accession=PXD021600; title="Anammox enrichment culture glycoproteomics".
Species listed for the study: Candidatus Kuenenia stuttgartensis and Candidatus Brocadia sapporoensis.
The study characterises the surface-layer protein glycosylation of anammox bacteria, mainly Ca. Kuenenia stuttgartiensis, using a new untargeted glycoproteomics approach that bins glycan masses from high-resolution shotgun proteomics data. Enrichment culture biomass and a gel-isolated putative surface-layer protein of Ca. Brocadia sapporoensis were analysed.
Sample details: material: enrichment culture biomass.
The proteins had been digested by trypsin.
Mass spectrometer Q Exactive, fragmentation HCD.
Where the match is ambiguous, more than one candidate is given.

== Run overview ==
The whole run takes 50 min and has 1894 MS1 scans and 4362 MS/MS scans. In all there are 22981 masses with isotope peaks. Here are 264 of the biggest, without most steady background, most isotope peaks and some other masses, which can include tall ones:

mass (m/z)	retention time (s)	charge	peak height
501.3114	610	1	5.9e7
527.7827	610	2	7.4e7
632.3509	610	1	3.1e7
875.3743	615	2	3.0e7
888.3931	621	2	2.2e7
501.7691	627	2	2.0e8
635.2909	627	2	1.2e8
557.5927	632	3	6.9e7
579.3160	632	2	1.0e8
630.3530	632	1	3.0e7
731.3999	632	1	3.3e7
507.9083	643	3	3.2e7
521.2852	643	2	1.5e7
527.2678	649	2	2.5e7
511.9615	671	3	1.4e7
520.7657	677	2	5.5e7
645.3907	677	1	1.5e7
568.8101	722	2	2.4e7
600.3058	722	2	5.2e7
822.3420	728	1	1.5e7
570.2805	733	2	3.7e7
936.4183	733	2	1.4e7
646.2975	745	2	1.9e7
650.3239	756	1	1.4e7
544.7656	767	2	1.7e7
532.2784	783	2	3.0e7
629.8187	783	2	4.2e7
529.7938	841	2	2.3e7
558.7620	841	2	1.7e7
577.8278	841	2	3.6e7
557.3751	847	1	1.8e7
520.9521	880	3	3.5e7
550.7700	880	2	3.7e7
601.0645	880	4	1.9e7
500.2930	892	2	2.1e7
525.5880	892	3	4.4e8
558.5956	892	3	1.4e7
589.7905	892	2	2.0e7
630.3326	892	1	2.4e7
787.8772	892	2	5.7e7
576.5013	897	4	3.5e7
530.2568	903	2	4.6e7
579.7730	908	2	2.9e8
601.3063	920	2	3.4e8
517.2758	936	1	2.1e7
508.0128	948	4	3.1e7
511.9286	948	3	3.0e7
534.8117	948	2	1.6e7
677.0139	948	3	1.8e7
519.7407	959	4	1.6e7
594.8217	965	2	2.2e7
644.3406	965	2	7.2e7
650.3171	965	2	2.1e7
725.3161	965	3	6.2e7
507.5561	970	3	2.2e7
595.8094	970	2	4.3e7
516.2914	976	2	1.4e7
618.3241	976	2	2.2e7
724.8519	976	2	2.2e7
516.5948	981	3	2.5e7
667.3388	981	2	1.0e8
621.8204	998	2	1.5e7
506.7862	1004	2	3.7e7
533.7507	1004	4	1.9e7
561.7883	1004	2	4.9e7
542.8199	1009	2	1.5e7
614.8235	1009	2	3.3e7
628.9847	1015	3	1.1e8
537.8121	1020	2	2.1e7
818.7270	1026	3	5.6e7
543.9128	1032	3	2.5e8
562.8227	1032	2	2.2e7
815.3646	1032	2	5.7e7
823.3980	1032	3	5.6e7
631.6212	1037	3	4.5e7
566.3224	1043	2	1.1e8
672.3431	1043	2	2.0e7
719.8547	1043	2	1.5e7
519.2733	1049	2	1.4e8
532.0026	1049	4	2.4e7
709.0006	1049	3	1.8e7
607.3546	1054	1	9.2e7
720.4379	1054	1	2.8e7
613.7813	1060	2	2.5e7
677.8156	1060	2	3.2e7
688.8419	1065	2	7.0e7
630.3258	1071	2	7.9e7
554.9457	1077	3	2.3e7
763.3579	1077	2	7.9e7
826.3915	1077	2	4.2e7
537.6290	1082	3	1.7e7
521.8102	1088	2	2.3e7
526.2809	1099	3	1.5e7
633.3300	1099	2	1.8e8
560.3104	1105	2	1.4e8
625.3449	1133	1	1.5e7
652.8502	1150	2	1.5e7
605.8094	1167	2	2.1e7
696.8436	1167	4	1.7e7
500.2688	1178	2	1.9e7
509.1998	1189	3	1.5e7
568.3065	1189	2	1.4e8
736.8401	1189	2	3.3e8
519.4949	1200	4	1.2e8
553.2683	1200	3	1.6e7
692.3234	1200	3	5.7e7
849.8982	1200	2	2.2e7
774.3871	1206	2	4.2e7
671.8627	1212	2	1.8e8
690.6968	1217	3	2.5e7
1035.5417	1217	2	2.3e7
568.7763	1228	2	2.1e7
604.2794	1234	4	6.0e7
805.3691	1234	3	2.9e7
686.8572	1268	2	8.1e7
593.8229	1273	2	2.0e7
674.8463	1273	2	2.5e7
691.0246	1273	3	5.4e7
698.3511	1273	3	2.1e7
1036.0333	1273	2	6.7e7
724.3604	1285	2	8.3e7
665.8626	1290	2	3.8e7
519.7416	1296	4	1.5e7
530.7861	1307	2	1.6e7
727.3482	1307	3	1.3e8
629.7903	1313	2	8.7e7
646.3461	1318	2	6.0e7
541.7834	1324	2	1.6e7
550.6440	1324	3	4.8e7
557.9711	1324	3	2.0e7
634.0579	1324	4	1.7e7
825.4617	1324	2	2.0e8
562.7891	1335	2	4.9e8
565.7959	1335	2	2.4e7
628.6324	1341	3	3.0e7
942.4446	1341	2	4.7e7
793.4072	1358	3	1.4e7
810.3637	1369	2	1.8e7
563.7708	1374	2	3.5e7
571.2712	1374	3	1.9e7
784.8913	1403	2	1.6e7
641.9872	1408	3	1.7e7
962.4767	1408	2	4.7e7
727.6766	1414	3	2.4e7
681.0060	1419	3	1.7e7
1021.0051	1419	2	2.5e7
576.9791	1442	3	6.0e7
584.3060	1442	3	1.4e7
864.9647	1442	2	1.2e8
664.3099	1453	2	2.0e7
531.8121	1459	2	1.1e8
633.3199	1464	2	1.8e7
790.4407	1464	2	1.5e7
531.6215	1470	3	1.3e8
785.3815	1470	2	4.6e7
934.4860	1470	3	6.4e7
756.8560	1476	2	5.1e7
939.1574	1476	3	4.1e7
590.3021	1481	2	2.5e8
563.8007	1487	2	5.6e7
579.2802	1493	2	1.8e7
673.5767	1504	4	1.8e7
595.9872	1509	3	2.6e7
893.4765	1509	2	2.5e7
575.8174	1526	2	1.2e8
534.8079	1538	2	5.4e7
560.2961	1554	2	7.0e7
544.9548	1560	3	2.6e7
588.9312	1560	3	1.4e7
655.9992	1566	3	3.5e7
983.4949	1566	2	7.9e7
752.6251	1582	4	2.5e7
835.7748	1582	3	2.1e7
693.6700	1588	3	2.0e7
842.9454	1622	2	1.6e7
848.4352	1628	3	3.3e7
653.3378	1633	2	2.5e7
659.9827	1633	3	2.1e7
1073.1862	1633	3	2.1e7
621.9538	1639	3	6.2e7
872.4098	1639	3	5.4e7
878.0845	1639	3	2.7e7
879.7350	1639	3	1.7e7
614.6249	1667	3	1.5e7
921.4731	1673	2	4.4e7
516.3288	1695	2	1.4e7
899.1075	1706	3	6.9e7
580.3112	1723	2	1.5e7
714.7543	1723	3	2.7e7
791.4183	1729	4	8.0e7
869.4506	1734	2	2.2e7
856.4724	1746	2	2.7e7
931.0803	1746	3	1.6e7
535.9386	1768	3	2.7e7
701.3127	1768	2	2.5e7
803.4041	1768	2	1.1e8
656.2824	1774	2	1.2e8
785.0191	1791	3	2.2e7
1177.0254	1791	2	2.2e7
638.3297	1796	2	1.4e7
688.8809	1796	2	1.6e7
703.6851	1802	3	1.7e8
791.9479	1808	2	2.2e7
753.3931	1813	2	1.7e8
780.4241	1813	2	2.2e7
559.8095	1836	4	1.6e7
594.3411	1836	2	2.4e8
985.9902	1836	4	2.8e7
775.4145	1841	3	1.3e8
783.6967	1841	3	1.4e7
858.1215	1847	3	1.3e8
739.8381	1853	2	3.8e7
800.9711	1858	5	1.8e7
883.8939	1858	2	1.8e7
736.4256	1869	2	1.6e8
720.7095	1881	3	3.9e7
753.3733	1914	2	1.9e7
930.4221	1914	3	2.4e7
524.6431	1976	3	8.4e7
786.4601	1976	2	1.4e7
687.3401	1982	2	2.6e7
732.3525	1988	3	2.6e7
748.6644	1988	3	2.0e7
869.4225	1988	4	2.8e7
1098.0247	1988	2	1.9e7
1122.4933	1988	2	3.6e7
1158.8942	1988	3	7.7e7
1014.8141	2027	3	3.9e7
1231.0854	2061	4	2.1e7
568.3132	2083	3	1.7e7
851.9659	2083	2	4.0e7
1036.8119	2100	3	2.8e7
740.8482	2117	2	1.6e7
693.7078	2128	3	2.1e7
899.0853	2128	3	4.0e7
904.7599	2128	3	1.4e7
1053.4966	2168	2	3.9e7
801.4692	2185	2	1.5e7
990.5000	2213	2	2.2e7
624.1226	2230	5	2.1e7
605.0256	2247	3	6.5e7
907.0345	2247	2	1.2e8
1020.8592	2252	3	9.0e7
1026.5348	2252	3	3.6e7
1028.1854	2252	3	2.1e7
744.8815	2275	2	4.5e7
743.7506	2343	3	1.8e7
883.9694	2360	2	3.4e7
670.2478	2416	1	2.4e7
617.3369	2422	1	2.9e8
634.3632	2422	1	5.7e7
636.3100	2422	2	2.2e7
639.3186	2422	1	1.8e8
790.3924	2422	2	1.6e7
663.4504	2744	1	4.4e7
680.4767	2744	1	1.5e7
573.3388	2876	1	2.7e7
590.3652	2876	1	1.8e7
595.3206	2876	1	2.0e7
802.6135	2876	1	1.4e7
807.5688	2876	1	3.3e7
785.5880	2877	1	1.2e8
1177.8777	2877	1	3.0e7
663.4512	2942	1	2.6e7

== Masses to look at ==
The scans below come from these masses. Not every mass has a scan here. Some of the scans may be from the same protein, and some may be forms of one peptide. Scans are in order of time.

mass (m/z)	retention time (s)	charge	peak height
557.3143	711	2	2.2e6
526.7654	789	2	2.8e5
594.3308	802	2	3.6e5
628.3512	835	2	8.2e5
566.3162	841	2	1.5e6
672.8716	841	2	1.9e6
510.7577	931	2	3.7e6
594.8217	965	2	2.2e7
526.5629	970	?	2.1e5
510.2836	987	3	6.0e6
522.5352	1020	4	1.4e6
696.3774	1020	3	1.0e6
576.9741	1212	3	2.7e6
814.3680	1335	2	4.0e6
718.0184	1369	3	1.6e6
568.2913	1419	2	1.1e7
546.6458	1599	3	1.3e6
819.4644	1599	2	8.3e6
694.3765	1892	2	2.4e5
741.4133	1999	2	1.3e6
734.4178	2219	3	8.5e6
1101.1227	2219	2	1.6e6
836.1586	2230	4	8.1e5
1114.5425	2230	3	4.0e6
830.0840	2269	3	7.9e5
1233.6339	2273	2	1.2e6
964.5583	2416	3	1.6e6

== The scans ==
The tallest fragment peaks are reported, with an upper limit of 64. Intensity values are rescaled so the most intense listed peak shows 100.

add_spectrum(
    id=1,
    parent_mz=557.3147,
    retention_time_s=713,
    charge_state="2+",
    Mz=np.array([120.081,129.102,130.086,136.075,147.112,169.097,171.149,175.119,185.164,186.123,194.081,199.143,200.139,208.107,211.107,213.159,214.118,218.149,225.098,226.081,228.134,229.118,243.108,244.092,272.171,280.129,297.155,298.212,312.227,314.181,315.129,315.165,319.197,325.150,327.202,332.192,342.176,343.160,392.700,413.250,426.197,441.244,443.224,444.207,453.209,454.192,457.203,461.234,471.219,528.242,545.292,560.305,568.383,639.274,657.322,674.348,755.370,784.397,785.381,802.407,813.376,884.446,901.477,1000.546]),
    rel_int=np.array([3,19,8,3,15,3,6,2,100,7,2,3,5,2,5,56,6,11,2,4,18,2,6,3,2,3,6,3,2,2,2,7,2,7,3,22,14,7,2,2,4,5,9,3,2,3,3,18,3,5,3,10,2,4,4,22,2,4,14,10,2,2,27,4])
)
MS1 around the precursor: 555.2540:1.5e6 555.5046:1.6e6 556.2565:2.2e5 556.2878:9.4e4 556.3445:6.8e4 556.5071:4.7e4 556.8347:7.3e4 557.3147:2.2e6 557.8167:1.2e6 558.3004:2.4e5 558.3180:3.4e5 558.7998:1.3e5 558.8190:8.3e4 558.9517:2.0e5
Best hit: IVVQNVENAK, 99%
Identified fragments: y1 (147.112), y2 (218.149), y3 (332.192), y4 (461.234), y5 (560.305), y6 (674.348), y7 (802.407), y8 (901.477), y9 (1000.546), b2 (213.159), b3 (312.227), y1-H2O (129.102), y1-NH3 (130.086), y2-H2O (200.139), y3-H2O (314.181), y3-NH3 (315.165), y4-H2O (443.224), y4-NH3 (444.207), y6-NH3 (657.322), y7-H2O (784.397), y7-NH3 (785.381), y7-H2O 2+ (392.700), y8-NH3 (884.446), a2 (185.164), int. VV-CO (171.149), int. NV-CO (186.123), int. VV (199.143), int. VE-H2O (211.107), int. NV (214.118), int. EN-H2O (226.081), int. VQ (228.134), int. VE (229.118), int. QN (243.108), int. EN (244.092), int. ENA (315.129), int. NVE-H2O (325.150), int. VVQ (327.202), int. VQN (342.176), int. NVE (343.160), int. VVQN (441.244), int. NVEN (457.203), int. QNVE (471.219)

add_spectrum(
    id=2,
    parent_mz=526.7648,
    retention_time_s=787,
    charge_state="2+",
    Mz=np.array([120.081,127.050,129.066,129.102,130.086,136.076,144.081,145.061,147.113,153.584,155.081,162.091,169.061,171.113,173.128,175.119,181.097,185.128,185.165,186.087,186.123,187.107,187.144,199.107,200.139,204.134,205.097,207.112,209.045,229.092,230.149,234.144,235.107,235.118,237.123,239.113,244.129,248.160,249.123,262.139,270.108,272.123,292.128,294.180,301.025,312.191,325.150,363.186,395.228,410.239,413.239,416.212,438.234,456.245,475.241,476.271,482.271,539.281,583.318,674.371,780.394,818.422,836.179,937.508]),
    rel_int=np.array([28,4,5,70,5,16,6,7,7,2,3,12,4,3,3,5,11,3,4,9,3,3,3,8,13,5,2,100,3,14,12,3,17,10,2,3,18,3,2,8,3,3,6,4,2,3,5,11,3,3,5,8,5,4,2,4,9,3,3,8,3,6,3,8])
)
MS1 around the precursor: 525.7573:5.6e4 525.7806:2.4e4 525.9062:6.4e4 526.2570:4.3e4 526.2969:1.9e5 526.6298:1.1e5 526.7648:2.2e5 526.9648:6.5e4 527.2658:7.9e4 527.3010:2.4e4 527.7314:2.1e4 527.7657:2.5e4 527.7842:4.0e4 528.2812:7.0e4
Best hit: SFGSPTITKD, 99%
Identified fragments: y2 (262.139), y3 (363.186), y4 (476.271), y6 (674.371), y8 (818.422), b2 (235.107), b3 (292.128), y2-H2O (244.129), a2 (207.112), int. PTI-H2O (294.180), int. PTI (312.191), int. PTIT (413.239), immonium F (120.081)

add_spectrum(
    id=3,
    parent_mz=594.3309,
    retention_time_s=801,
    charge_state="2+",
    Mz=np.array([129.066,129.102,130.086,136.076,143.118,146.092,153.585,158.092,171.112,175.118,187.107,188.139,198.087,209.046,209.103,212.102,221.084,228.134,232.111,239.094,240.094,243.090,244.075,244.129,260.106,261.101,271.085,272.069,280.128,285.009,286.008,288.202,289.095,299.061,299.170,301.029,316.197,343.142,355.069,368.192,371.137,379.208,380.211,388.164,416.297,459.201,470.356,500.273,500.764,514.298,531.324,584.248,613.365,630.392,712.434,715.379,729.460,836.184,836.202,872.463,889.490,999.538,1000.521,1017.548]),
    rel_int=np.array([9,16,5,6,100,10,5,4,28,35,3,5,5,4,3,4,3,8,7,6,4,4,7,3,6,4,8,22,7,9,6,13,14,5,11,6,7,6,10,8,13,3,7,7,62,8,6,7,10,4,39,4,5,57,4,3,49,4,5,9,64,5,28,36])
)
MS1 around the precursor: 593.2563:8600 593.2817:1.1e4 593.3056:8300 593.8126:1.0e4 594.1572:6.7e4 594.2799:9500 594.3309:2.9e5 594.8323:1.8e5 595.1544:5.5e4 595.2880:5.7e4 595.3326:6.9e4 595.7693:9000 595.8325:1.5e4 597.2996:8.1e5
Best hit: AVQC[+57.0215]VVDKLR, 99%
Identified fragments: y1 (175.118), y2 (288.202), y3 (416.297), y4 (531.324), y5 (630.392), y6 (729.460), y7 (889.490), y8 (1017.548), b2 (171.112), b3 (299.170), b4 (459.201), y1-NH3 (158.092), y4-NH3 (514.298), y5-NH3 (613.365), y6-NH3 (712.434), y7-NH3 (872.463), y8-H2O (999.538), y8-NH3 (1000.521), y8-H2O 2+ (500.273), y8-NH3 2+ (500.764), a2 (143.118), int. VQ (228.134), int. C[+57.0215]V-CO (232.111), int. DK (244.129), int. C[+57.0215]V (260.106), int. QC[+57.0215]-CO (261.101), int. QC[+57.0215] (289.095), int. VQC[+57.0215] (388.164)

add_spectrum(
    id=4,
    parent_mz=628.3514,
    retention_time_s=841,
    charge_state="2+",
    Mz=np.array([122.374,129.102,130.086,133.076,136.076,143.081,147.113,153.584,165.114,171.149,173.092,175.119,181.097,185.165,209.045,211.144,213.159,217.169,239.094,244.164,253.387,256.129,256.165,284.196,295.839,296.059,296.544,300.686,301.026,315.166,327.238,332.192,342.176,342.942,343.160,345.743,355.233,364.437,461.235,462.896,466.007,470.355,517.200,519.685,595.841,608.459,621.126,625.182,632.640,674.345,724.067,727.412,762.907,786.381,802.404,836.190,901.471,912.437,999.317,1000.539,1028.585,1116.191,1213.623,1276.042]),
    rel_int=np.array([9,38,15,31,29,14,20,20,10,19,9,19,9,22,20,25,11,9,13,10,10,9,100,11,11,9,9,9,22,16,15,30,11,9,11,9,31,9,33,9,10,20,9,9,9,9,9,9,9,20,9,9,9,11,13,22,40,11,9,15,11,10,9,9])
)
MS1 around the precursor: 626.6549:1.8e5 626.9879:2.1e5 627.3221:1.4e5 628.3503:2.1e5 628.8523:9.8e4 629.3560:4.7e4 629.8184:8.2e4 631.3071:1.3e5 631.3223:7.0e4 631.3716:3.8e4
Compared with scan 1, the neutral mass is about 142.07 Da heavier. Recurring here: scan 1's y1, y3, y4, y6, y7, y8 and y9. Shifted by that mass: scan 1's b2 to 355.233 (b4 here).
Best hit: AAIVVQNVENAK, 99%
Identified fragments: y1 (147.113), y3 (332.192), y4 (461.235), y6 (674.345), y7 (802.404), y8 (901.471), y9 (1000.539), b2 (143.081), b3 (256.165), b4 (355.233), y1-H2O (129.102), y1-NH3 (130.086), y3-NH3 (315.166), a4 (327.238), int. AIV (284.196), int. VQN (342.176), int. NVE (343.160)

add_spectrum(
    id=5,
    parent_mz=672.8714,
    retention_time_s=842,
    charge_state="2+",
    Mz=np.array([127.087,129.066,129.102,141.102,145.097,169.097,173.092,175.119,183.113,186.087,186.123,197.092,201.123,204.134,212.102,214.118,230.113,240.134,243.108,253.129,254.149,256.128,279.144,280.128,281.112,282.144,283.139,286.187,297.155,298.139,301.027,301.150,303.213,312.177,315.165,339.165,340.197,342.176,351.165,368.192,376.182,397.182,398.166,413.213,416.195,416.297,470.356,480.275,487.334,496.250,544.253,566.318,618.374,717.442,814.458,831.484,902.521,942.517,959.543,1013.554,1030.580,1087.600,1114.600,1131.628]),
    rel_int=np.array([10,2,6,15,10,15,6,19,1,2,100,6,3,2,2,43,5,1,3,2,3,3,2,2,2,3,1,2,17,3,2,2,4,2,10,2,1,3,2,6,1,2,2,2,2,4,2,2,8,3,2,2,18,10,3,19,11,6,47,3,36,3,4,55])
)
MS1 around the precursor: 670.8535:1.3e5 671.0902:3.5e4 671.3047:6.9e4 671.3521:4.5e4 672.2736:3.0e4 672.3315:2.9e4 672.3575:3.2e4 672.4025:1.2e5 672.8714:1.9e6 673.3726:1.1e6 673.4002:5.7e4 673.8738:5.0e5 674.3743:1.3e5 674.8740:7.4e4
Best hit: NVTAGANVMALKR, 99%
Identified fragments: y1 (175.119), y2 (303.213), y3 (416.297), y4 (487.334), y5 (618.374), y6 (717.442), y7 (831.484), y8 (902.521), y9 (959.543), y9 2+ (480.275), y10 (1030.580), y11 (1131.628), y11 2+ (566.318), b2 (214.118), b3 (315.165), y2-NH3 (286.187), y7-NH3 (814.458), y9-NH3 (942.517), y10-NH3 (1013.554), y11-NH3 (1114.600), b2-NH3 (197.092), b3-H2O (297.155), b3-NH3 (298.139), b4-H2O (368.192), b6-H2O (496.250), a2 (186.123), int. AG (129.066), int. TA-CO (145.097), int. TA (173.092), int. VT-H2O (183.113), int. AN (186.087), int. VT (201.123), int. TAG-H2O (212.102), int. TAG (230.113), int. GAN (243.108), int. TAGA (301.150), int. GANV (342.176), int. ANVM (416.195)

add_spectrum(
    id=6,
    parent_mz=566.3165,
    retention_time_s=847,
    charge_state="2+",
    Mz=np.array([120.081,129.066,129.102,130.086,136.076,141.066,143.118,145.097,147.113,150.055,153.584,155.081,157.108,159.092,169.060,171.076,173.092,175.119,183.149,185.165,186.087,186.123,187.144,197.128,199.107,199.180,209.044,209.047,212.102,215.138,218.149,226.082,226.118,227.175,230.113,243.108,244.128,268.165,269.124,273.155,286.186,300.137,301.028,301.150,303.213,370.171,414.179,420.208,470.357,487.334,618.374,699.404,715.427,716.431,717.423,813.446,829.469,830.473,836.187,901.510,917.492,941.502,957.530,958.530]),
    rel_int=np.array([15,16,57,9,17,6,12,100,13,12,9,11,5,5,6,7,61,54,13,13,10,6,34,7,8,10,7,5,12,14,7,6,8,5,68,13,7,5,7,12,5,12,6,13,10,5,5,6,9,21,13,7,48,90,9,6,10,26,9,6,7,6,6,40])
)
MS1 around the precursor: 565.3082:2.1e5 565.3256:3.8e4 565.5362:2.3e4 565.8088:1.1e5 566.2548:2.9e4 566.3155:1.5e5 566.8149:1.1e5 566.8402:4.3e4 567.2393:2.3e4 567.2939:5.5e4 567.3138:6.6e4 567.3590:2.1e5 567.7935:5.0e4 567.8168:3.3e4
Against scan 5, the neutral mass is about 213.11 Da lighter. The two peak together, so the shorter may have broken off the longer in the ion source. Recurring here: scan 5's y1, y2, y4 and y5.
Best hit: TAGANVMALKR, 99%
Identified fragments: y1 (175.119), y2 (303.213), y4 (487.334), y5 (618.374), b2 (173.092), b3 (230.113), b4 (301.150), y1-H2O (157.108), y2-NH3 (286.186), b2-H2O (155.081), b3-H2O (212.102), a2 (145.097), a4 (273.155), int. GAN (243.108)

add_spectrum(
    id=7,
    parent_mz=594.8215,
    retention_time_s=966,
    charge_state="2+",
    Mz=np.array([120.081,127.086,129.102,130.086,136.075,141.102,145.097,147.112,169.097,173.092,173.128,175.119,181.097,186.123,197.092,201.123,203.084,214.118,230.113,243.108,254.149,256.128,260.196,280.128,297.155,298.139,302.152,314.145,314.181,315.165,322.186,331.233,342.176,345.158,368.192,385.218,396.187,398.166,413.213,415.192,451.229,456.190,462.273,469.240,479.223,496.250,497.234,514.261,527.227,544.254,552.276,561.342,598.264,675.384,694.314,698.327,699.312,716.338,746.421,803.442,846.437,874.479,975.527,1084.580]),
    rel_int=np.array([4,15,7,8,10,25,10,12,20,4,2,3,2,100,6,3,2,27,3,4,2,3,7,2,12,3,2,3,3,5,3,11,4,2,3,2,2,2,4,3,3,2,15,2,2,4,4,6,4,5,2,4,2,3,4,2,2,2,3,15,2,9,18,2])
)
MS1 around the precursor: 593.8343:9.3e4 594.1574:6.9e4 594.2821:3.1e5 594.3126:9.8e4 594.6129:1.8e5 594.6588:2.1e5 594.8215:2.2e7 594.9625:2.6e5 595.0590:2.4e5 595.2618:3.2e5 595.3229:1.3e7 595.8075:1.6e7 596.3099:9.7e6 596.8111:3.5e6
Compared with scan 5, the neutral mass is about 156.10 Da lighter. Recurring here: that scan's b2 and b3. Moved by the same mass: that scan's y2 to 147.112 (y1 here), y3 to 260.196 (y2 here), y4 to 331.233 (y3 here), y5 to 462.273 (y4 here), y6 to 561.342 (y5 here).
Best hit: NVTAGANVMALK, 99%
Identified fragments: y1 (147.112), y2 (260.196), y3 (331.233), y4 (462.273), y5 (561.342), y6 (675.384), y7 (746.421), y8 (803.442), y9 (874.479), y10 (975.527), b2 (214.118), b3 (315.165), b6 (514.261), y1-H2O (129.102), y1-NH3 (130.086), b2-NH3 (197.092), b3-H2O (297.155), b3-NH3 (298.139), b4-H2O (368.192), b6-H2O (496.250), b6-NH3 (497.234), a2 (186.123), int. TA-CO (145.097), int. TA (173.092), int. VT-CO (173.128), int. VT (201.123), int. MA (203.084), int. TAG (230.113), int. GAN (243.108), int. VMA (302.152), int. AGAN (314.145), int. GANV (342.176), int. NVM (345.158)

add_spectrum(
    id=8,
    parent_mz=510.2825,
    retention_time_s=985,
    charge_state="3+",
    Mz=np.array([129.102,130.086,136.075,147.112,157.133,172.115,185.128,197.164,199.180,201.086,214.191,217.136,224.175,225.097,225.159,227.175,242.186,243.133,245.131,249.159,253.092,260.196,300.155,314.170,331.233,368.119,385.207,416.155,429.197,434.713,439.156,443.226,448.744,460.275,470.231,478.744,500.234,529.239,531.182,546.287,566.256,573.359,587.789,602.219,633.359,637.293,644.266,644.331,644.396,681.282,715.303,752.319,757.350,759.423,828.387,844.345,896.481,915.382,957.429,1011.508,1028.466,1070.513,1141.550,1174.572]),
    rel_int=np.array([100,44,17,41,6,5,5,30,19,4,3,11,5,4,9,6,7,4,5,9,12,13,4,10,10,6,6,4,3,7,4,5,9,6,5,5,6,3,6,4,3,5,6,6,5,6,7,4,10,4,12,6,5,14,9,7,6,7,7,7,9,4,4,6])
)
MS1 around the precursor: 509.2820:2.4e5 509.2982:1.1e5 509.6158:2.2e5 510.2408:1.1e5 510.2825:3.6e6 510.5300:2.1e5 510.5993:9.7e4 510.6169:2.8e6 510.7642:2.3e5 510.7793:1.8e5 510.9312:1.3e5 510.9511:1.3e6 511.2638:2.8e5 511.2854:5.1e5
Best hit: KIIYDHDALEAIK, 99%
Identified fragments: y1 (147.112), y2 (260.196), y3 (331.233), y4 (460.275), y5 (573.359), y6 (644.396), y7 (759.423), y8 (896.481), y8 2+ (448.744), y9 (1011.508), y10 (1174.572), y10 2+ (587.789), y11 2+ (644.331), b2 (242.186), b5 (633.359), b7 2+ (443.226), b8 2+ (478.744), y1-H2O (129.102), y1-NH3 (130.086), b2-H2O (224.175), b2-NH3 (225.159), b7-NH3 2+ (434.713), b8-NH3 2+ (470.231), a2 (214.191), int. AL-CO (157.133), int. AL (185.128), int. II-CO (199.180), int. EA (201.086), int. DH-CO (225.097), int. II (227.175), int. LE (243.133), int. DH (253.092), int. DAL (300.155), int. ALE (314.170), int. DHD (368.119), int. ALEA (385.207), int. YDH (416.155), int. DALE (429.197), int. DHDA (439.156), int. IYDH (529.239), int. YDHD (531.182), immonium Y (136.075)

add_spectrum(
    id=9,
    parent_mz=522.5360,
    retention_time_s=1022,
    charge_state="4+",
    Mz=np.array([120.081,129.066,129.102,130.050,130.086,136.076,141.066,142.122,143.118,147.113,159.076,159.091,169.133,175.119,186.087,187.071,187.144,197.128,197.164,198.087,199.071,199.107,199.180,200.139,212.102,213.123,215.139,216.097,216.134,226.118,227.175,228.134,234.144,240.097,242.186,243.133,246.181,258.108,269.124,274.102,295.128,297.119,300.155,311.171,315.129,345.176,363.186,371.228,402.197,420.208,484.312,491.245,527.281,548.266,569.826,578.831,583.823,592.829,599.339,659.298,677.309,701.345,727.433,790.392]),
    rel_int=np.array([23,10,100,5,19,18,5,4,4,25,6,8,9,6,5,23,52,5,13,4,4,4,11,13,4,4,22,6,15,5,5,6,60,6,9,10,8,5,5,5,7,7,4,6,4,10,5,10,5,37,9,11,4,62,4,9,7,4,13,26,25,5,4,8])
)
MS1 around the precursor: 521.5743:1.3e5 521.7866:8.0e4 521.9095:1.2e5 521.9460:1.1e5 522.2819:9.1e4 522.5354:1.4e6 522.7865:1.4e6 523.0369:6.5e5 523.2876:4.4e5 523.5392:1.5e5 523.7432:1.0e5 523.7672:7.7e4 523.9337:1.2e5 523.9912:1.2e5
Best hit: KIEIDKENTIIIEGAGESK, 99%
Identified fragments: y1 (147.113), y2 (234.144), y3 (363.186), y4 (420.208), y5 (491.245), y6 (548.266), y7 (677.309), y8 (790.392), b2 (242.186), b3 (371.228), b4 (484.312), b5 (599.339), b6 (727.433), b10 2+ (592.829), y1-H2O (129.102), y1-NH3 (130.086), y2-H2O (216.134), y3-H2O (345.176), y4-H2O (402.197), y7-H2O (659.298), b9-H2O 2+ (527.281), b10-H2O 2+ (583.823), int. GA (129.066), int. EG-CO (159.076), int. GAG (186.087), int. EG (187.071), int. TI-CO (187.144), int. TI-H2O (197.128), int. NT-H2O (198.087), int. II-CO (199.180), int. TI (215.139), int. NT (216.097), int. II (227.175), int. EGA-H2O (240.097), int. IE (243.133), int. EGA (258.108), int. GES (274.102), int. IEG (300.155), int. EGAG (315.129)

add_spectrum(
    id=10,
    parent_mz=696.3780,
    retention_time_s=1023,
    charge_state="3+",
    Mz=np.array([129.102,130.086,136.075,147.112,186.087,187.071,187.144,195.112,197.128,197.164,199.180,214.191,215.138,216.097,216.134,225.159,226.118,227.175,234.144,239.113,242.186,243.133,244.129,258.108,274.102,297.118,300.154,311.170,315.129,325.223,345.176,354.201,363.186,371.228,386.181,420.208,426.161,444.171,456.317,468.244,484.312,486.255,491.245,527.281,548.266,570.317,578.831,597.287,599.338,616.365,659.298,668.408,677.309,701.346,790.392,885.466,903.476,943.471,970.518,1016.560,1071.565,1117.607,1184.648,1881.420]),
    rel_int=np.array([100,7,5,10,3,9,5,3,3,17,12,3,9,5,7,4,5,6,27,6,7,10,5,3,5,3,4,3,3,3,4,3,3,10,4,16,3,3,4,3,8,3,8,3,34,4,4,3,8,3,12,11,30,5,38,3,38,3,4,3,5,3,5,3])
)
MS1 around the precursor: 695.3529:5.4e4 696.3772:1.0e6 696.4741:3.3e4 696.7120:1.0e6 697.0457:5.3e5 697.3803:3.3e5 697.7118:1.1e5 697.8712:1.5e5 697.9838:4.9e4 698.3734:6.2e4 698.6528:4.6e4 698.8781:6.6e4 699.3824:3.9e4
Same neutral mass as scan 9, at another charge and at about the same time. Recurring here: scan 9's y1, y2, y3, y4, y5, y6, y7 and y8.
Best hit: KIEIDKENTIIIEGAGESK, 99%
Identified fragments: y1 (147.112), y2 (234.144), y3 (363.186), y4 (420.208), y5 (491.245), y6 (548.266), y7 (677.309), y8 (790.392), y9 (903.476), y10 (1016.560), y11 (1117.607), b2 (242.186), b3 (371.228), b4 (484.312), b5 (599.338), b8 (970.518), b9 (1071.565), b10 (1184.648), y1-H2O (129.102), y1-NH3 (130.086), y2-H2O (216.134), y3-H2O (345.176), y7-H2O (659.298), y9-H2O (885.466), b2-NH3 (225.159), b3-NH3 (354.201), b9-H2O 2+ (527.281), a2 (214.191), a4 (456.317), int. GAG (186.087), int. EG (187.071), int. TI-CO (187.144), int. TI-H2O (197.128), int. II-CO (199.180), int. TI (215.138), int. NT (216.097), int. II (227.175), int. IE (243.133), int. DK (244.129), int. EGA (258.108), int. GES (274.102), int. IEG (300.154), int. EGAG (315.129), int. EIDK (486.255)

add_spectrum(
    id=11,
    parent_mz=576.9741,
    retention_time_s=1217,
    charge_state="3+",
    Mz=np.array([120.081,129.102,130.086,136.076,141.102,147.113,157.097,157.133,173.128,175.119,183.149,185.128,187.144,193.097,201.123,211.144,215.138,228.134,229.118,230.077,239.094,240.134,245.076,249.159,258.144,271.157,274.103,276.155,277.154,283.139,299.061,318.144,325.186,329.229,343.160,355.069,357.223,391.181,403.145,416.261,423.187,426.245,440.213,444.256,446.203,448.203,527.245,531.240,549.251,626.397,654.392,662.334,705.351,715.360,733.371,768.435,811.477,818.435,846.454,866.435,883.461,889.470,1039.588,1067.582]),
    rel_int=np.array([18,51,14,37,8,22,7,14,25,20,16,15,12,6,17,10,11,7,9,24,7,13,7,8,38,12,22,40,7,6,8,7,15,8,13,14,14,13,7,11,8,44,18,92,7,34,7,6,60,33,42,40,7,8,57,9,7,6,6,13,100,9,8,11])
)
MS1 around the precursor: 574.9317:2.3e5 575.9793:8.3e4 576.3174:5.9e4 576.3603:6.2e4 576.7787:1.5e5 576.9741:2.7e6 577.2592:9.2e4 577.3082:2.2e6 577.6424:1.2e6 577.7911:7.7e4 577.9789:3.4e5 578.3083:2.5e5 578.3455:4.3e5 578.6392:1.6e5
Best hit: RSISPLNDLALTGDEK, 99%
Identified fragments: y1 (147.113), y2 (276.155), y3 (391.181), y4 (448.203), y5 (549.251), y6 (662.334), y7 (733.371), y8 (846.454), b3 (357.223), b4 (444.256), b5 2+ (271.157), b6 (654.392), b7 (768.435), b8 (883.461), b10 (1067.582), y1-H2O (129.102), y1-NH3 (130.086), y2-H2O (258.144), y5-H2O (531.240), y7-H2O (715.360), b4-H2O (426.245), b8-NH3 (866.435), a3 (329.229), a4 (416.261), a6 (626.397), a10 (1039.588), int. LA-CO (157.133), int. SI-CO (173.128), int. PL-CO (183.149), int. LA (185.128), int. LT-CO (187.144), int. SI (201.123), int. PL (211.144), int. LT (215.138), int. LN (228.134), int. DL (229.118), int. ND (230.077), int. DE (245.076), int. TGD (274.103), int. PLN (325.186), int. LND (343.160), int. TGDE (403.145), int. PLND (440.213)

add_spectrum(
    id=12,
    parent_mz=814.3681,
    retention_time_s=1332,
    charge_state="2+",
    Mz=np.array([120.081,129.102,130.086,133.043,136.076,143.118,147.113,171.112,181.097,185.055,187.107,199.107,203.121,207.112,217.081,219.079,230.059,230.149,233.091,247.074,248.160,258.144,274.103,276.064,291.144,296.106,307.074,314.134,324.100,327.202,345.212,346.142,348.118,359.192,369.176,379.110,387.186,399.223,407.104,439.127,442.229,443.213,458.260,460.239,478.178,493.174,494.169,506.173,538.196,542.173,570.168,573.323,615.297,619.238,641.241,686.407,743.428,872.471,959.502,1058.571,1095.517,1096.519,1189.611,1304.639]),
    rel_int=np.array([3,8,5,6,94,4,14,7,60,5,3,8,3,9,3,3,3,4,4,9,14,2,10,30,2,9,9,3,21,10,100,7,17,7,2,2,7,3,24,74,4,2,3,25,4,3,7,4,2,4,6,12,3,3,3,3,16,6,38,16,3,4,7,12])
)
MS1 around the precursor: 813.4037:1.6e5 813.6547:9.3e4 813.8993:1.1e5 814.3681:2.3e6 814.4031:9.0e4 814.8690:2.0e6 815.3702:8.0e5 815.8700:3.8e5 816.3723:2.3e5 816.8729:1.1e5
Best hit: YC[+57.0215]DMVSEGIIDPTK, 99%
Identified fragments: y1 (147.113), y2 (248.160), y3 (345.212), y4 (460.239), y5 (573.323), y6 (686.407), y7 (743.428), y8 (872.471), y9 (959.502), y10 (1058.571), y11 (1189.611), y12 (1304.639), b2 (324.100), b3 (439.127), b4 (570.168), y1-H2O (129.102), y1-NH3 (130.086), y2-H2O (230.149), y3-H2O (327.202), y4-H2O (442.229), y4-NH3 (443.213), a2 (296.106), a4 (542.173), int. GI-CO (143.118), int. GI (171.112), int. PT-H2O (181.097), int. VS (187.107), int. PT (199.107), int. SE (217.081), int. DM-CO (219.079), int. DM (247.074), int. SEG (274.103), int. C[+57.0215]D (276.064), int. DPT (314.134), int. DMV (346.142), int. SEGI (387.186), int. GIID (399.223), int. C[+57.0215]DM (407.104), int. C[+57.0215]DMV (506.173), immonium C(cam) (133.043), immonium Y (136.076)

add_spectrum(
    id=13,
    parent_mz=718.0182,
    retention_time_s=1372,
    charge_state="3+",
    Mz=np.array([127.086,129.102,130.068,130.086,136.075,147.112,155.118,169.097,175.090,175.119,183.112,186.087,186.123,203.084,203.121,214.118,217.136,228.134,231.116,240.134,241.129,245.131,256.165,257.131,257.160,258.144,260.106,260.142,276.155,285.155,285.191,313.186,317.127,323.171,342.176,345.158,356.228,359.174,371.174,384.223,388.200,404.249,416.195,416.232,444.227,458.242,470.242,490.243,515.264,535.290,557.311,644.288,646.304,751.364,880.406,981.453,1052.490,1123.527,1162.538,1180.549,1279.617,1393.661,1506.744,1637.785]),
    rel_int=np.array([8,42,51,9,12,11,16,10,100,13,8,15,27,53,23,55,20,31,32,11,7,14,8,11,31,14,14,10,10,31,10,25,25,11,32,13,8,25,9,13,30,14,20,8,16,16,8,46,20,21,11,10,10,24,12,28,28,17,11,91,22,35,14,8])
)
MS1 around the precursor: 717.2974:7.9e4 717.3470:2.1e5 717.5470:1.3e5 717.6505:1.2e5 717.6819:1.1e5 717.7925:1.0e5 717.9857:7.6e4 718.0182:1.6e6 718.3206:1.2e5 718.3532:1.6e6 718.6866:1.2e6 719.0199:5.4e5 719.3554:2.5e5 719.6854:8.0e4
Best hit: MAGGVVMINVGAATESEMKEK, 99%
Identified fragments: y1 (147.112), y2 (276.155), y3 (404.249), y4 (535.290), y6 (751.364), y7 (880.406), y8 (981.453), y9 (1052.490), y10 (1123.527), y11 (1180.549), y12 (1279.617), y13 (1393.661), y14 (1506.744), y15 (1637.785), b2 (203.084), b3 (260.106), b4 (317.127), b5 (416.195), b6 (515.264), b7 (646.304), y1-H2O (129.102), y1-NH3 (130.086), y2-H2O (258.144), y2-NH3 2+ (130.068), y11-H2O (1162.538), a2 (175.090), a5 (388.200), int. AGG (186.087), int. NV-CO (186.123), int. VM-CO (203.121), int. NV (214.118), int. MI-CO (217.136), int. IN (228.134), int. VM (231.116), int. MI (245.131), int. GVV (256.165), int. MK (260.142), int. AGGV (285.155), int. GGVV (313.186), int. NVGA (342.176), int. MIN (359.174), int. INVG (384.223), int. VMIN (458.242)

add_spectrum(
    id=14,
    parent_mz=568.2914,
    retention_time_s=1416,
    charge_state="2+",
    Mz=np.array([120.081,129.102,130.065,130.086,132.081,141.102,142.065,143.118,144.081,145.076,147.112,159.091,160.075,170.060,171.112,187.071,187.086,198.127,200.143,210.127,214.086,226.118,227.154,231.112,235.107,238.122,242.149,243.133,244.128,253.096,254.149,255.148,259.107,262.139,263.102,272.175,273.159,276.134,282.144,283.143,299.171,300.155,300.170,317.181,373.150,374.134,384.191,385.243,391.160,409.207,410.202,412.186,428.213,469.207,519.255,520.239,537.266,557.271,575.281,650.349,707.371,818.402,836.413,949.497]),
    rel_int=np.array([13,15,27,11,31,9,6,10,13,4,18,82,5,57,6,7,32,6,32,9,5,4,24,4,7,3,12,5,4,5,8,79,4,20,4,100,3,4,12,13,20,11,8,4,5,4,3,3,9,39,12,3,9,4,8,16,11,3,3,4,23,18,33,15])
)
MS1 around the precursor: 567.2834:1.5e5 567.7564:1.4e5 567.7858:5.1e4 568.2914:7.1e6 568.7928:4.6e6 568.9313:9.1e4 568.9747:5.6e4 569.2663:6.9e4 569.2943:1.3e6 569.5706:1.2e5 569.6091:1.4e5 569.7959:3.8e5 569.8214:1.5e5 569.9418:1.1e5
Best hit: WIEGLQFDK, 99%
Identified fragments: y1 (147.112), y2 (262.139), y3 (409.207), y4 (537.266), y5 (650.349), y6 (707.371), y7 (836.413), y8 (949.497), b2 (300.170), y1-H2O (129.102), y1-NH3 (130.086), y2-H2O (244.128), y4-H2O (519.255), y4-NH3 (520.239), y7-H2O (818.402), a2 (272.175), int. GL-CO (143.118), int. GL (171.112), int. EG (187.071), int. FD-CO (235.107), int. LQ (242.149), int. IE (243.133), int. FD (263.102), int. QF (276.134), int. IEG-H2O (282.144), int. GLQ (299.171), int. IEG (300.155), int. QFD (391.160), int. EGLQ (428.213), immonium F (120.081), immonium W (159.091)

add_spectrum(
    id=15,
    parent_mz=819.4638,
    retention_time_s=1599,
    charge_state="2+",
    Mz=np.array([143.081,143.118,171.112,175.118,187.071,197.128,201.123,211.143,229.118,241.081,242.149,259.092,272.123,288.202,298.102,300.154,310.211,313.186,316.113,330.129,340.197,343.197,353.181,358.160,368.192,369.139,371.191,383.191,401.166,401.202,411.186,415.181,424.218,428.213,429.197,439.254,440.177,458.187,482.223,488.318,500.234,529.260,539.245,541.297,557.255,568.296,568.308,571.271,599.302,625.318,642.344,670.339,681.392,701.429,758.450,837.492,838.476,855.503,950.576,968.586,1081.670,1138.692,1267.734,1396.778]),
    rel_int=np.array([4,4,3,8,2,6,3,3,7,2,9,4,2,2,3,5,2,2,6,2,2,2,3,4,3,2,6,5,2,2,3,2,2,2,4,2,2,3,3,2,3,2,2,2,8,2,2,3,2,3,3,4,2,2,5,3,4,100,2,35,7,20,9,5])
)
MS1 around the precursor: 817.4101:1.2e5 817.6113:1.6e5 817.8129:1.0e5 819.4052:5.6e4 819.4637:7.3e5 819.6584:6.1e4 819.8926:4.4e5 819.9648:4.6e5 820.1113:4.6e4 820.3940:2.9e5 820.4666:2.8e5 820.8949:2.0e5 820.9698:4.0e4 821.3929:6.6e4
Best hit: AAVEEGILPGGGVSLLR, 99%
Identified fragments: y1 (175.118), y2 (288.202), y4 (488.318), y7 (701.429), y8 (758.450), y9 (855.503), y10 (968.586), y11 (1081.670), y12 (1138.692), y13 (1267.734), y14 (1396.778), b2 (143.081), b3 (242.149), b4 (371.191), b5 (500.234), b6 (557.255), b7 (670.339), y9-H2O (837.492), y9-NH3 (838.476), y10-H2O (950.576), b4-H2O (353.181), b5-H2O (482.223), b6-H2O (539.245), a4 (343.197), a6 (529.260), a7 (642.344), int. AV-CO (143.118), int. AV (171.112), int. EG (187.071), int. SL (201.123), int. LP (211.143), int. VE (229.118), int. EE-H2O (241.081), int. EE (259.092), int. EEG-H2O (298.102), int. AVE (300.154), int. EEG (316.113), int. VEE (358.160), int. PGGGV (368.192), int. VEEG (415.181), int. AVEE (429.197)

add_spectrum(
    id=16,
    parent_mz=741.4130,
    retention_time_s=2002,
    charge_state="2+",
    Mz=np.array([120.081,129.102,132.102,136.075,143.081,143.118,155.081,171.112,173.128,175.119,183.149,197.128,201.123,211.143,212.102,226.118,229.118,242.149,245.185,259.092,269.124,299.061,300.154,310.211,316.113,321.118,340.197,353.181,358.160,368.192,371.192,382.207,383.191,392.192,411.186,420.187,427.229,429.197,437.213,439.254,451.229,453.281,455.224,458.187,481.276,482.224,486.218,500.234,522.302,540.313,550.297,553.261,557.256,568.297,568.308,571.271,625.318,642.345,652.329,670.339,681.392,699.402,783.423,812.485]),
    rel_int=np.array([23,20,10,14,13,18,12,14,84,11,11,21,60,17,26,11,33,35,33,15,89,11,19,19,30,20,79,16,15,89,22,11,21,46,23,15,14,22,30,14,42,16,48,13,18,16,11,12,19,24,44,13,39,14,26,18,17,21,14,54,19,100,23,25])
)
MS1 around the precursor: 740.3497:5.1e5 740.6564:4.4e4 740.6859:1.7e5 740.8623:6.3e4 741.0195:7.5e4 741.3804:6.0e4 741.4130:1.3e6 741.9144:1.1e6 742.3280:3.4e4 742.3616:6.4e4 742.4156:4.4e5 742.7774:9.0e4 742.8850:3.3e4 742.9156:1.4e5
Relative to scan 15, the neutral mass is about 156.10 Da lighter. The peaks in common include scan 15's b2, b3, b4, b5, b6 and b7. Shifted by that mass: scan 15's y2 to 132.102 (y1 here), y9 to 699.402 (y8 here), y10 to 812.485 (y9 here).
Best hit: AAVEEGILPGGGVSLL, 99%
Identified fragments: y1 (132.102), y2 (245.185), y8 (699.402), y9 (812.485), b2 (143.081), b3 (242.149), b4 (371.192), b5 (500.234), b6 (557.256), b7 (670.339), b8 (783.423), y8-H2O (681.392), b4-H2O (353.181), b5-H2O (482.224), b7-H2O (652.329), a7 (642.345), int. PGG (212.102), int. PGGG (269.124), int. AVE (300.154), int. EEG (316.113), int. VEE (358.160), int. PGGGV (368.192), int. AVEE (429.197), int. PGGGVS (455.224)

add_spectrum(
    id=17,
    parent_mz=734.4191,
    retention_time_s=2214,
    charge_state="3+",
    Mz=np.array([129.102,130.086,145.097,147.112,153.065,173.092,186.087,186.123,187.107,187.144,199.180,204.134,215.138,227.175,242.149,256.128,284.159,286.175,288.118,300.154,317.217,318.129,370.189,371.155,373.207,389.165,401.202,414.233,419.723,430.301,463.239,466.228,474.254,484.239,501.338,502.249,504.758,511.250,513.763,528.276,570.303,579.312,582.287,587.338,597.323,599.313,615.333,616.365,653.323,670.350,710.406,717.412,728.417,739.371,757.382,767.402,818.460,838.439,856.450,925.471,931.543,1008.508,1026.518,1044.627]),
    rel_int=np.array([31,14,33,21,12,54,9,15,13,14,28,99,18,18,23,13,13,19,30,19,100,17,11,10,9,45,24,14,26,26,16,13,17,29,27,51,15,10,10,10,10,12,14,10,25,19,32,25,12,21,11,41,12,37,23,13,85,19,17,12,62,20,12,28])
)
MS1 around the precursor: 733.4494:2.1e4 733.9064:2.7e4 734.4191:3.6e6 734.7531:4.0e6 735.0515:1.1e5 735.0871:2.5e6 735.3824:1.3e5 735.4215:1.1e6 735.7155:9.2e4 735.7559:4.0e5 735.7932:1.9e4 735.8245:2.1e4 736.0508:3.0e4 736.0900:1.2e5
Best hit: TALQNAASVSTLLLTTDAIIGK, 99%
Identified fragments: y1 (147.112), y2 (204.134), y3 (317.217), y4 (430.301), y5 (501.338), y6 (616.365), y7 (717.412), y8 (818.460), y9 (931.543), y10 (1044.627), b2 (173.092), b3 (286.175), b4 (414.233), b5 (528.276), b6 (599.313), b7 (670.350), b8 (757.382), b9 (856.450), y1-H2O (129.102), y1-NH3 (130.086), y2-H2O (186.123), y2-NH3 (187.107), b5-NH3 (511.250), b6-NH3 (582.287), b7-NH3 (653.323), b8-H2O (739.371), b9-H2O (838.439), b10-H2O (925.471), b11-H2O (1026.518), a2 (145.097), parent-H2O 3+ (728.417), int. NA (186.087), int. TL-CO (187.144), int. LL-CO (199.180), int. TL (215.138), int. LL (227.175), int. LQ (242.149), int. TDA (288.118), int. DAI (300.154), int. TTD (318.129), int. TTDA (389.165), int. TDAI (401.202)

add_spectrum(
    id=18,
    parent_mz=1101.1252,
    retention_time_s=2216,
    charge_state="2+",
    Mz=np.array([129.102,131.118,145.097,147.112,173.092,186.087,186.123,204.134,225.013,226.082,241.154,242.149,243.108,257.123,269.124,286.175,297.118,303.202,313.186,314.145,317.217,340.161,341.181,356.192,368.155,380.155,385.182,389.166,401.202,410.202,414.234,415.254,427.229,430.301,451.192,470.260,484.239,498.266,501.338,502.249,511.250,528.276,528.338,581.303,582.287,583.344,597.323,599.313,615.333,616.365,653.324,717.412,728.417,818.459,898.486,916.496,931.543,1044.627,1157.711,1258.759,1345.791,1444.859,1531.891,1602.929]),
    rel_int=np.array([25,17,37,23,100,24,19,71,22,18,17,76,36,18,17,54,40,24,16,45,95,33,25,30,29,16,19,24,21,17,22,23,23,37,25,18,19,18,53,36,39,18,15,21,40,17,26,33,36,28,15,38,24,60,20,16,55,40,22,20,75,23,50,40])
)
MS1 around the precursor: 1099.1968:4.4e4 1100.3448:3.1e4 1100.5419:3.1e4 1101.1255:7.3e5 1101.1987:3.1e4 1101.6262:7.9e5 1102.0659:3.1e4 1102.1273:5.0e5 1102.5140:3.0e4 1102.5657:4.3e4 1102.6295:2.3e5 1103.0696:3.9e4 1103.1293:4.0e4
Same neutral mass as scan 17, at another charge and at about the same time. The peaks in common include that scan's y3, y4, y5, y6, y7, y8, y9 and y10.
Best hit: TALQNAASVSTLLLTTDAIIGK, 99%
Identified fragments: y1 (147.112), y2 (204.134), y3 (317.217), y4 (430.301), y5 (501.338), y6 (616.365), y7 (717.412), y8 (818.459), y9 (931.543), y10 (1044.627), y11 (1157.711), y12 (1258.759), y13 (1345.791), y14 (1444.859), y15 (1531.891), y16 (1602.929), b2 (173.092), b3 (286.175), b4 (414.234), b5 (528.276), b6 (599.313), y1-H2O (129.102), y2-H2O (186.123), b5-NH3 (511.250), b6-H2O (581.303), b6-NH3 (582.287), b7-NH3 (653.324), a2 (145.097), int. NA (186.087), int. LQ (242.149), int. QN (243.108), int. NAA (257.123), int. ALQ (313.186), int. QNA (314.145), int. LQN (356.192), int. QNAA (385.182), int. TTDA (389.166), int. TDAI (401.202), int. STLL (415.254), int. ALQN (427.229)

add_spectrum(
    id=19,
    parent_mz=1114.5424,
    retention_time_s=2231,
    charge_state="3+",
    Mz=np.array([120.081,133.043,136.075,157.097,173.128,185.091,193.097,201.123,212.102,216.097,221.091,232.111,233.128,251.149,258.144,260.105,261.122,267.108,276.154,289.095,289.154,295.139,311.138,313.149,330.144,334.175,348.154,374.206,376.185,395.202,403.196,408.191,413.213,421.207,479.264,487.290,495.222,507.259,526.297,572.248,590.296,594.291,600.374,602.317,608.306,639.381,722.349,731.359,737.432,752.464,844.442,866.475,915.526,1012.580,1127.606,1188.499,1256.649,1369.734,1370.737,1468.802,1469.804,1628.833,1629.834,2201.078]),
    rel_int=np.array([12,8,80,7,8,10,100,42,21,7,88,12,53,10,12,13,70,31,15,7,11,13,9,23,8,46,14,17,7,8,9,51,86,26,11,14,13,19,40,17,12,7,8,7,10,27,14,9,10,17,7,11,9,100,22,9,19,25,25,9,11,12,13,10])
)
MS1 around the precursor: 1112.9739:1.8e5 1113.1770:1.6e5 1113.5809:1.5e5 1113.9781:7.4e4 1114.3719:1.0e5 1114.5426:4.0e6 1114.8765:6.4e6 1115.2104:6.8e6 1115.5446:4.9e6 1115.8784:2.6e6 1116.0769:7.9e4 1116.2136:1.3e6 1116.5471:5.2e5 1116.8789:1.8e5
Best hit: GYLSPYFVTNPNTMQC[+57.0215]VLEDPYLLIHEK, 99%
Identified fragments: y2 (276.154), y3 (413.213), y4 (526.297), y5 (639.381), y6 (752.464), y7 (915.526), y8 (1012.580), y9 (1127.606), y10 (1256.649), y11 (1369.734), y12 (1468.802), y13 (1628.833), b2 (221.091), b3 (334.175), b4 (421.207), y2-H2O (258.144), y3-H2O (395.202), b4-H2O (403.196), a2 (193.097), int. SP-CO (157.097), int. LS-CO (173.128), int. SP (185.091), int. LS (201.123), int. NP (212.102), int. TN (216.097), int. MQ-CO (232.111), int. PY-CO (233.128), int. IH (251.149), int. MQ (260.105), int. PY (261.122), int. HE (267.108), int. QC[+57.0215] (289.095), int. TNP-H2O (295.139), int. YF (311.138), int. TNP (313.149), int. SPY-H2O (330.144), int. SPY (348.154), int. PYL (374.206), int. PYF (408.191), int. PYLL (487.290), int. SPYF (495.222), int. PYFV (507.259), int. PNTMQ (572.248), int. PYLLI (600.374), int. PYFVT (608.306), int. PYFVTN (722.349), int. PYLLIH (737.432), immonium F (120.081), immonium C(cam) (133.043), immonium Y (136.075), y11 M+1 (1370.737), y12 M+1 (1469.804), y13 M+1 (1629.834)

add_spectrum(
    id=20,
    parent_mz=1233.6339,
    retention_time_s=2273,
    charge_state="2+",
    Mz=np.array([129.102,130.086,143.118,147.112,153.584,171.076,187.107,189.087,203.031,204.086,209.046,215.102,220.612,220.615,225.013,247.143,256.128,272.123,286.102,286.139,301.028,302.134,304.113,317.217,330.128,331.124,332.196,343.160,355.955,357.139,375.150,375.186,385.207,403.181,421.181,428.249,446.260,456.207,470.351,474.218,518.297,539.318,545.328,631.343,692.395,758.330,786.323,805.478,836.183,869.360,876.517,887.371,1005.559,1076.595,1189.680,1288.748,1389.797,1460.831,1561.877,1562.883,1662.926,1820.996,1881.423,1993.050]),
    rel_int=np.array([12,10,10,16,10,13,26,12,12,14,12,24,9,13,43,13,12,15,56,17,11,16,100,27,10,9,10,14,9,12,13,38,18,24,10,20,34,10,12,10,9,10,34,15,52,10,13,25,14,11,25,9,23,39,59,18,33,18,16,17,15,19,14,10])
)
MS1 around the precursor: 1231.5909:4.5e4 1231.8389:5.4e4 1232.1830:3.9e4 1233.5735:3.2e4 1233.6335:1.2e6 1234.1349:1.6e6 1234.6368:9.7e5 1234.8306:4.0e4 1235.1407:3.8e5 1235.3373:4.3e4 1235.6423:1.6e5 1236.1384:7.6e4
Best hit: TSDVAGDGTTTATVLAEAIFVEGLK, 99%
Identified fragments: y1 (147.112), y3 (317.217), y4 (446.260), y5 (545.328), y6 (692.395), y7 (805.478), y8 (876.517), y9 (1005.559), y10 (1076.595), y11 (1189.680), y12 (1288.748), y13 (1389.797), y14 (1460.831), y15 (1561.877), y16 (1662.926), y18 (1820.996), y20 (1993.050), b2 (189.087), b3 (304.113), b4 (403.181), b5 (474.218), y1-H2O (129.102), y1-NH3 (130.086), y4-H2O (428.249), b2-H2O (171.076), b3-H2O (286.102), b5-H2O (456.207), b9-H2O (786.323), b10-H2O (887.371), a4 (375.186), int. DV-CO (187.107), int. DV (215.102), int. FV (247.143), int. AEA (272.123), int. DVA (286.139), int. SDV (302.134), int. GDGT (331.124), int. AIF (332.196), int. DVAG (343.160), int. DGTT (375.150), int. LAEA (385.207), y15 M+1 (1562.883)

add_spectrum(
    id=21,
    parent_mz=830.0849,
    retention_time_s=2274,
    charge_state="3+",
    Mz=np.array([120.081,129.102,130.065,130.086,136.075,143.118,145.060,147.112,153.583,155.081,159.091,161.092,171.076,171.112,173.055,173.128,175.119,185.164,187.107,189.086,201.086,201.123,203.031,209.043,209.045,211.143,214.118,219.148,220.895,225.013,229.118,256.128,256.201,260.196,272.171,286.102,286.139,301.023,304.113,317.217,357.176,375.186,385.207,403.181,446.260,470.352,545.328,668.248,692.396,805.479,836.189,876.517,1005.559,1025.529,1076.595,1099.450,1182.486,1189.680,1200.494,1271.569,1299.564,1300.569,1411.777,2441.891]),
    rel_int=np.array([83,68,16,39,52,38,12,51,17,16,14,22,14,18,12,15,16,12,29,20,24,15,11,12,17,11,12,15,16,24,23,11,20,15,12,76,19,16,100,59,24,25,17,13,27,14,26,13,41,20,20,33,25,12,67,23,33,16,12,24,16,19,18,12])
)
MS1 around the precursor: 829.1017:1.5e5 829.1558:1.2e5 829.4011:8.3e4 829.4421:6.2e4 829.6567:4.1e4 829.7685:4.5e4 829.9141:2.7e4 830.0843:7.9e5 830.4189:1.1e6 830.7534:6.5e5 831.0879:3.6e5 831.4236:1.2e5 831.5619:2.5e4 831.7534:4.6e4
Against scan 20, this peptide measures about 21.98 Da heavier. Recurring here: scan 20's y4, y5, y6, y7, y8, y9, y10 and y11.
Best hit: TSDVAGDGTTTATVLAEAIFVEGLK + a sodium ion in place of a proton (+21.982 Da) (site open), 90%
Identified fragments: y1 (147.112), y2 (260.196), y3 (317.217), y4 (446.260), y5 (545.328), y6 (692.396), y7 (805.479), y8 (876.517), y9 (1005.559), y10 (1076.595), y11 (1189.680), b2 (189.086), b3 (304.113), b4 (403.181), b7 (668.248), b12 (1099.450), b13 (1200.494), b14 (1299.564), y1-H2O (129.102), y1-NH3 (130.086), b2-H2O (171.076), b3-H2O (286.102), b13-H2O (1182.486), a2 (161.092), a4 (375.186), a14 (1271.569), int. VA-CO (143.118), int. VA (171.112), int. TV-CO (173.128), int. AE (201.086), int. TV (201.123), int. VE (229.118), int. DVA (286.139), int. LAEA (385.207), immonium F (120.081), b14 M+1 (1300.569)

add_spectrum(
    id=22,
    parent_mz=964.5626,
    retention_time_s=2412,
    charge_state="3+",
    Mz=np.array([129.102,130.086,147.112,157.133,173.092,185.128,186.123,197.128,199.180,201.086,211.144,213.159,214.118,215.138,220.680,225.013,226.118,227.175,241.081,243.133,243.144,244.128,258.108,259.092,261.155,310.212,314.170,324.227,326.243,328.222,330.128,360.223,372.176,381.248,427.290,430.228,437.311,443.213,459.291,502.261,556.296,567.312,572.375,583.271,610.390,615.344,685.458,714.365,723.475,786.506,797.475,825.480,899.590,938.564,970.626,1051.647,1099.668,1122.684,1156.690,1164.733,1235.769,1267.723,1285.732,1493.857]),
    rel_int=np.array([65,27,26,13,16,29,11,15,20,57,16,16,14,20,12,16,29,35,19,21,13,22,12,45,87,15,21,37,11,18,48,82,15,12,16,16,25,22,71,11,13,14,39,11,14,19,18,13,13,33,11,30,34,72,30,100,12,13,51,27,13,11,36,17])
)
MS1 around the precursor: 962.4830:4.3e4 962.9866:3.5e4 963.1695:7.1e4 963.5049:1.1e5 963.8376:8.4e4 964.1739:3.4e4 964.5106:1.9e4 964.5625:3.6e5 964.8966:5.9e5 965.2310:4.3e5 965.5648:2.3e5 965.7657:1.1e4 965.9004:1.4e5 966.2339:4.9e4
Best hit: ISQTGKPLLIIAEEIEGEALTLLVVNK, 99%
Identified fragments: y1 (147.112), y2 (261.155), y3 (360.223), y4 (459.291), y5 (572.375), y6 (685.458), y7 (786.506), y8 (899.590), y9 (970.626), y10 (1099.668), y11 (1156.690), y12 (1285.732), b4 (430.228), b6 (615.344), b8 (825.480), b9 (938.564), b10 (1051.647), b11 (1164.733), b12 (1235.769), b14 (1493.857), y1-H2O (129.102), y1-NH3 (130.086), y2-H2O (243.144), y2-NH3 (244.128), y12-H2O (1267.723), int. IA-CO (157.133), int. AE-CO (173.092), int. IA (185.128), int. GK (186.123), int. LT-H2O (197.128), int. LL-CO (199.180), int. AE (201.086), int. PL (211.144), int. LV (213.159), int. VN (214.118), int. LT (215.138), int. LL (227.175), int. EE-H2O (241.081), int. EI (243.133), int. GEA (258.108), int. EE (259.092), int. LTL-H2O (310.212), int. IAE (314.170), int. PLL (324.227), int. LLV (326.243), int. LTL (328.222), int. AEE (330.128), int. EEI (372.176), int. TLLV (427.290), int. PLLI (437.311), int. IAEE (443.213)

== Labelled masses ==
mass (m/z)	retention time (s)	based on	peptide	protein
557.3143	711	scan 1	IVVQNVENAK	groEL
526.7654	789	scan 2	SFGSPTITKD	groEL
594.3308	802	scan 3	AVQC[+57.0215]VVDKLR	groEL
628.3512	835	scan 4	AAIVVQNVENAK	groEL
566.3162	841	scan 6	TAGANVMALKR	groEL
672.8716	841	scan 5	NVTAGANVMALKR	groEL
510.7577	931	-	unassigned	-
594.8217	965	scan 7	NVTAGANVMALK	groEL
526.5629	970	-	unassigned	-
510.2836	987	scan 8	KIIYDHDALEAIK	groEL
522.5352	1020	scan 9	KIEIDKENTIIIEGAGESK	groEL
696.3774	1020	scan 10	KIEIDKENTIIIEGAGESK	groEL
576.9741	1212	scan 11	RSISPLNDLALTGDEK	groEL
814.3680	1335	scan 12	YC[+57.0215]DMVSEGIIDPTK	groEL
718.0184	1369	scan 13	MAGGVVMINVGAATESEMKEK	groEL
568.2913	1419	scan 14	WIEGLQFDK	groEL
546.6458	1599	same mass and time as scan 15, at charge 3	AAVEEGILPGGGVSLLR	groEL
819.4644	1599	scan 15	AAVEEGILPGGGVSLLR	groEL
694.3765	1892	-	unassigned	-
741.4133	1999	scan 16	AAVEEGILPGGGVSLL	groEL
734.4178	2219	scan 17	TALQNAASVSTLLLTTDAIIGK	groEL
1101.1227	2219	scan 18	TALQNAASVSTLLLTTDAIIGK	groEL
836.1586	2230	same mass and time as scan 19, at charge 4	GYLSPYFVTNPNTMQC[+57.0215]VLEDPYLLIHEK	groEL
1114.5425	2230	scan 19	GYLSPYFVTNPNTMQC[+57.0215]VLEDPYLLIHEK	groEL
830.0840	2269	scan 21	TSDVAGDGTTTATVLAEAIFVEGLK plus a sodium ion in place of a proton (+21.982 Da), site not determined	groEL
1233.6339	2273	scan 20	TSDVAGDGTTTATVLAEAIFVEGLK	groEL
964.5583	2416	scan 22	ISQTGKPLLIIAEEIEGEALTLLVVNK	groEL

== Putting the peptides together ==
- Scans 1, 2, 3, 4, 5, 6, 7, 8, 9, 10, 11, 12, 13, 14, 15, 16, 17, 18, 19, 20, 21 and 22: 19 peptides of Chaperonin GroEL (groEL, Q1PXW0, Kuenenia stuttgartiensis). These scans cover residues 47-59, 85-94, 123-160, 165-174, 231-267, 282-308, 364-382, 414-434, 447-478, 503-514, 526-539 and 543-564 of its 587 residues.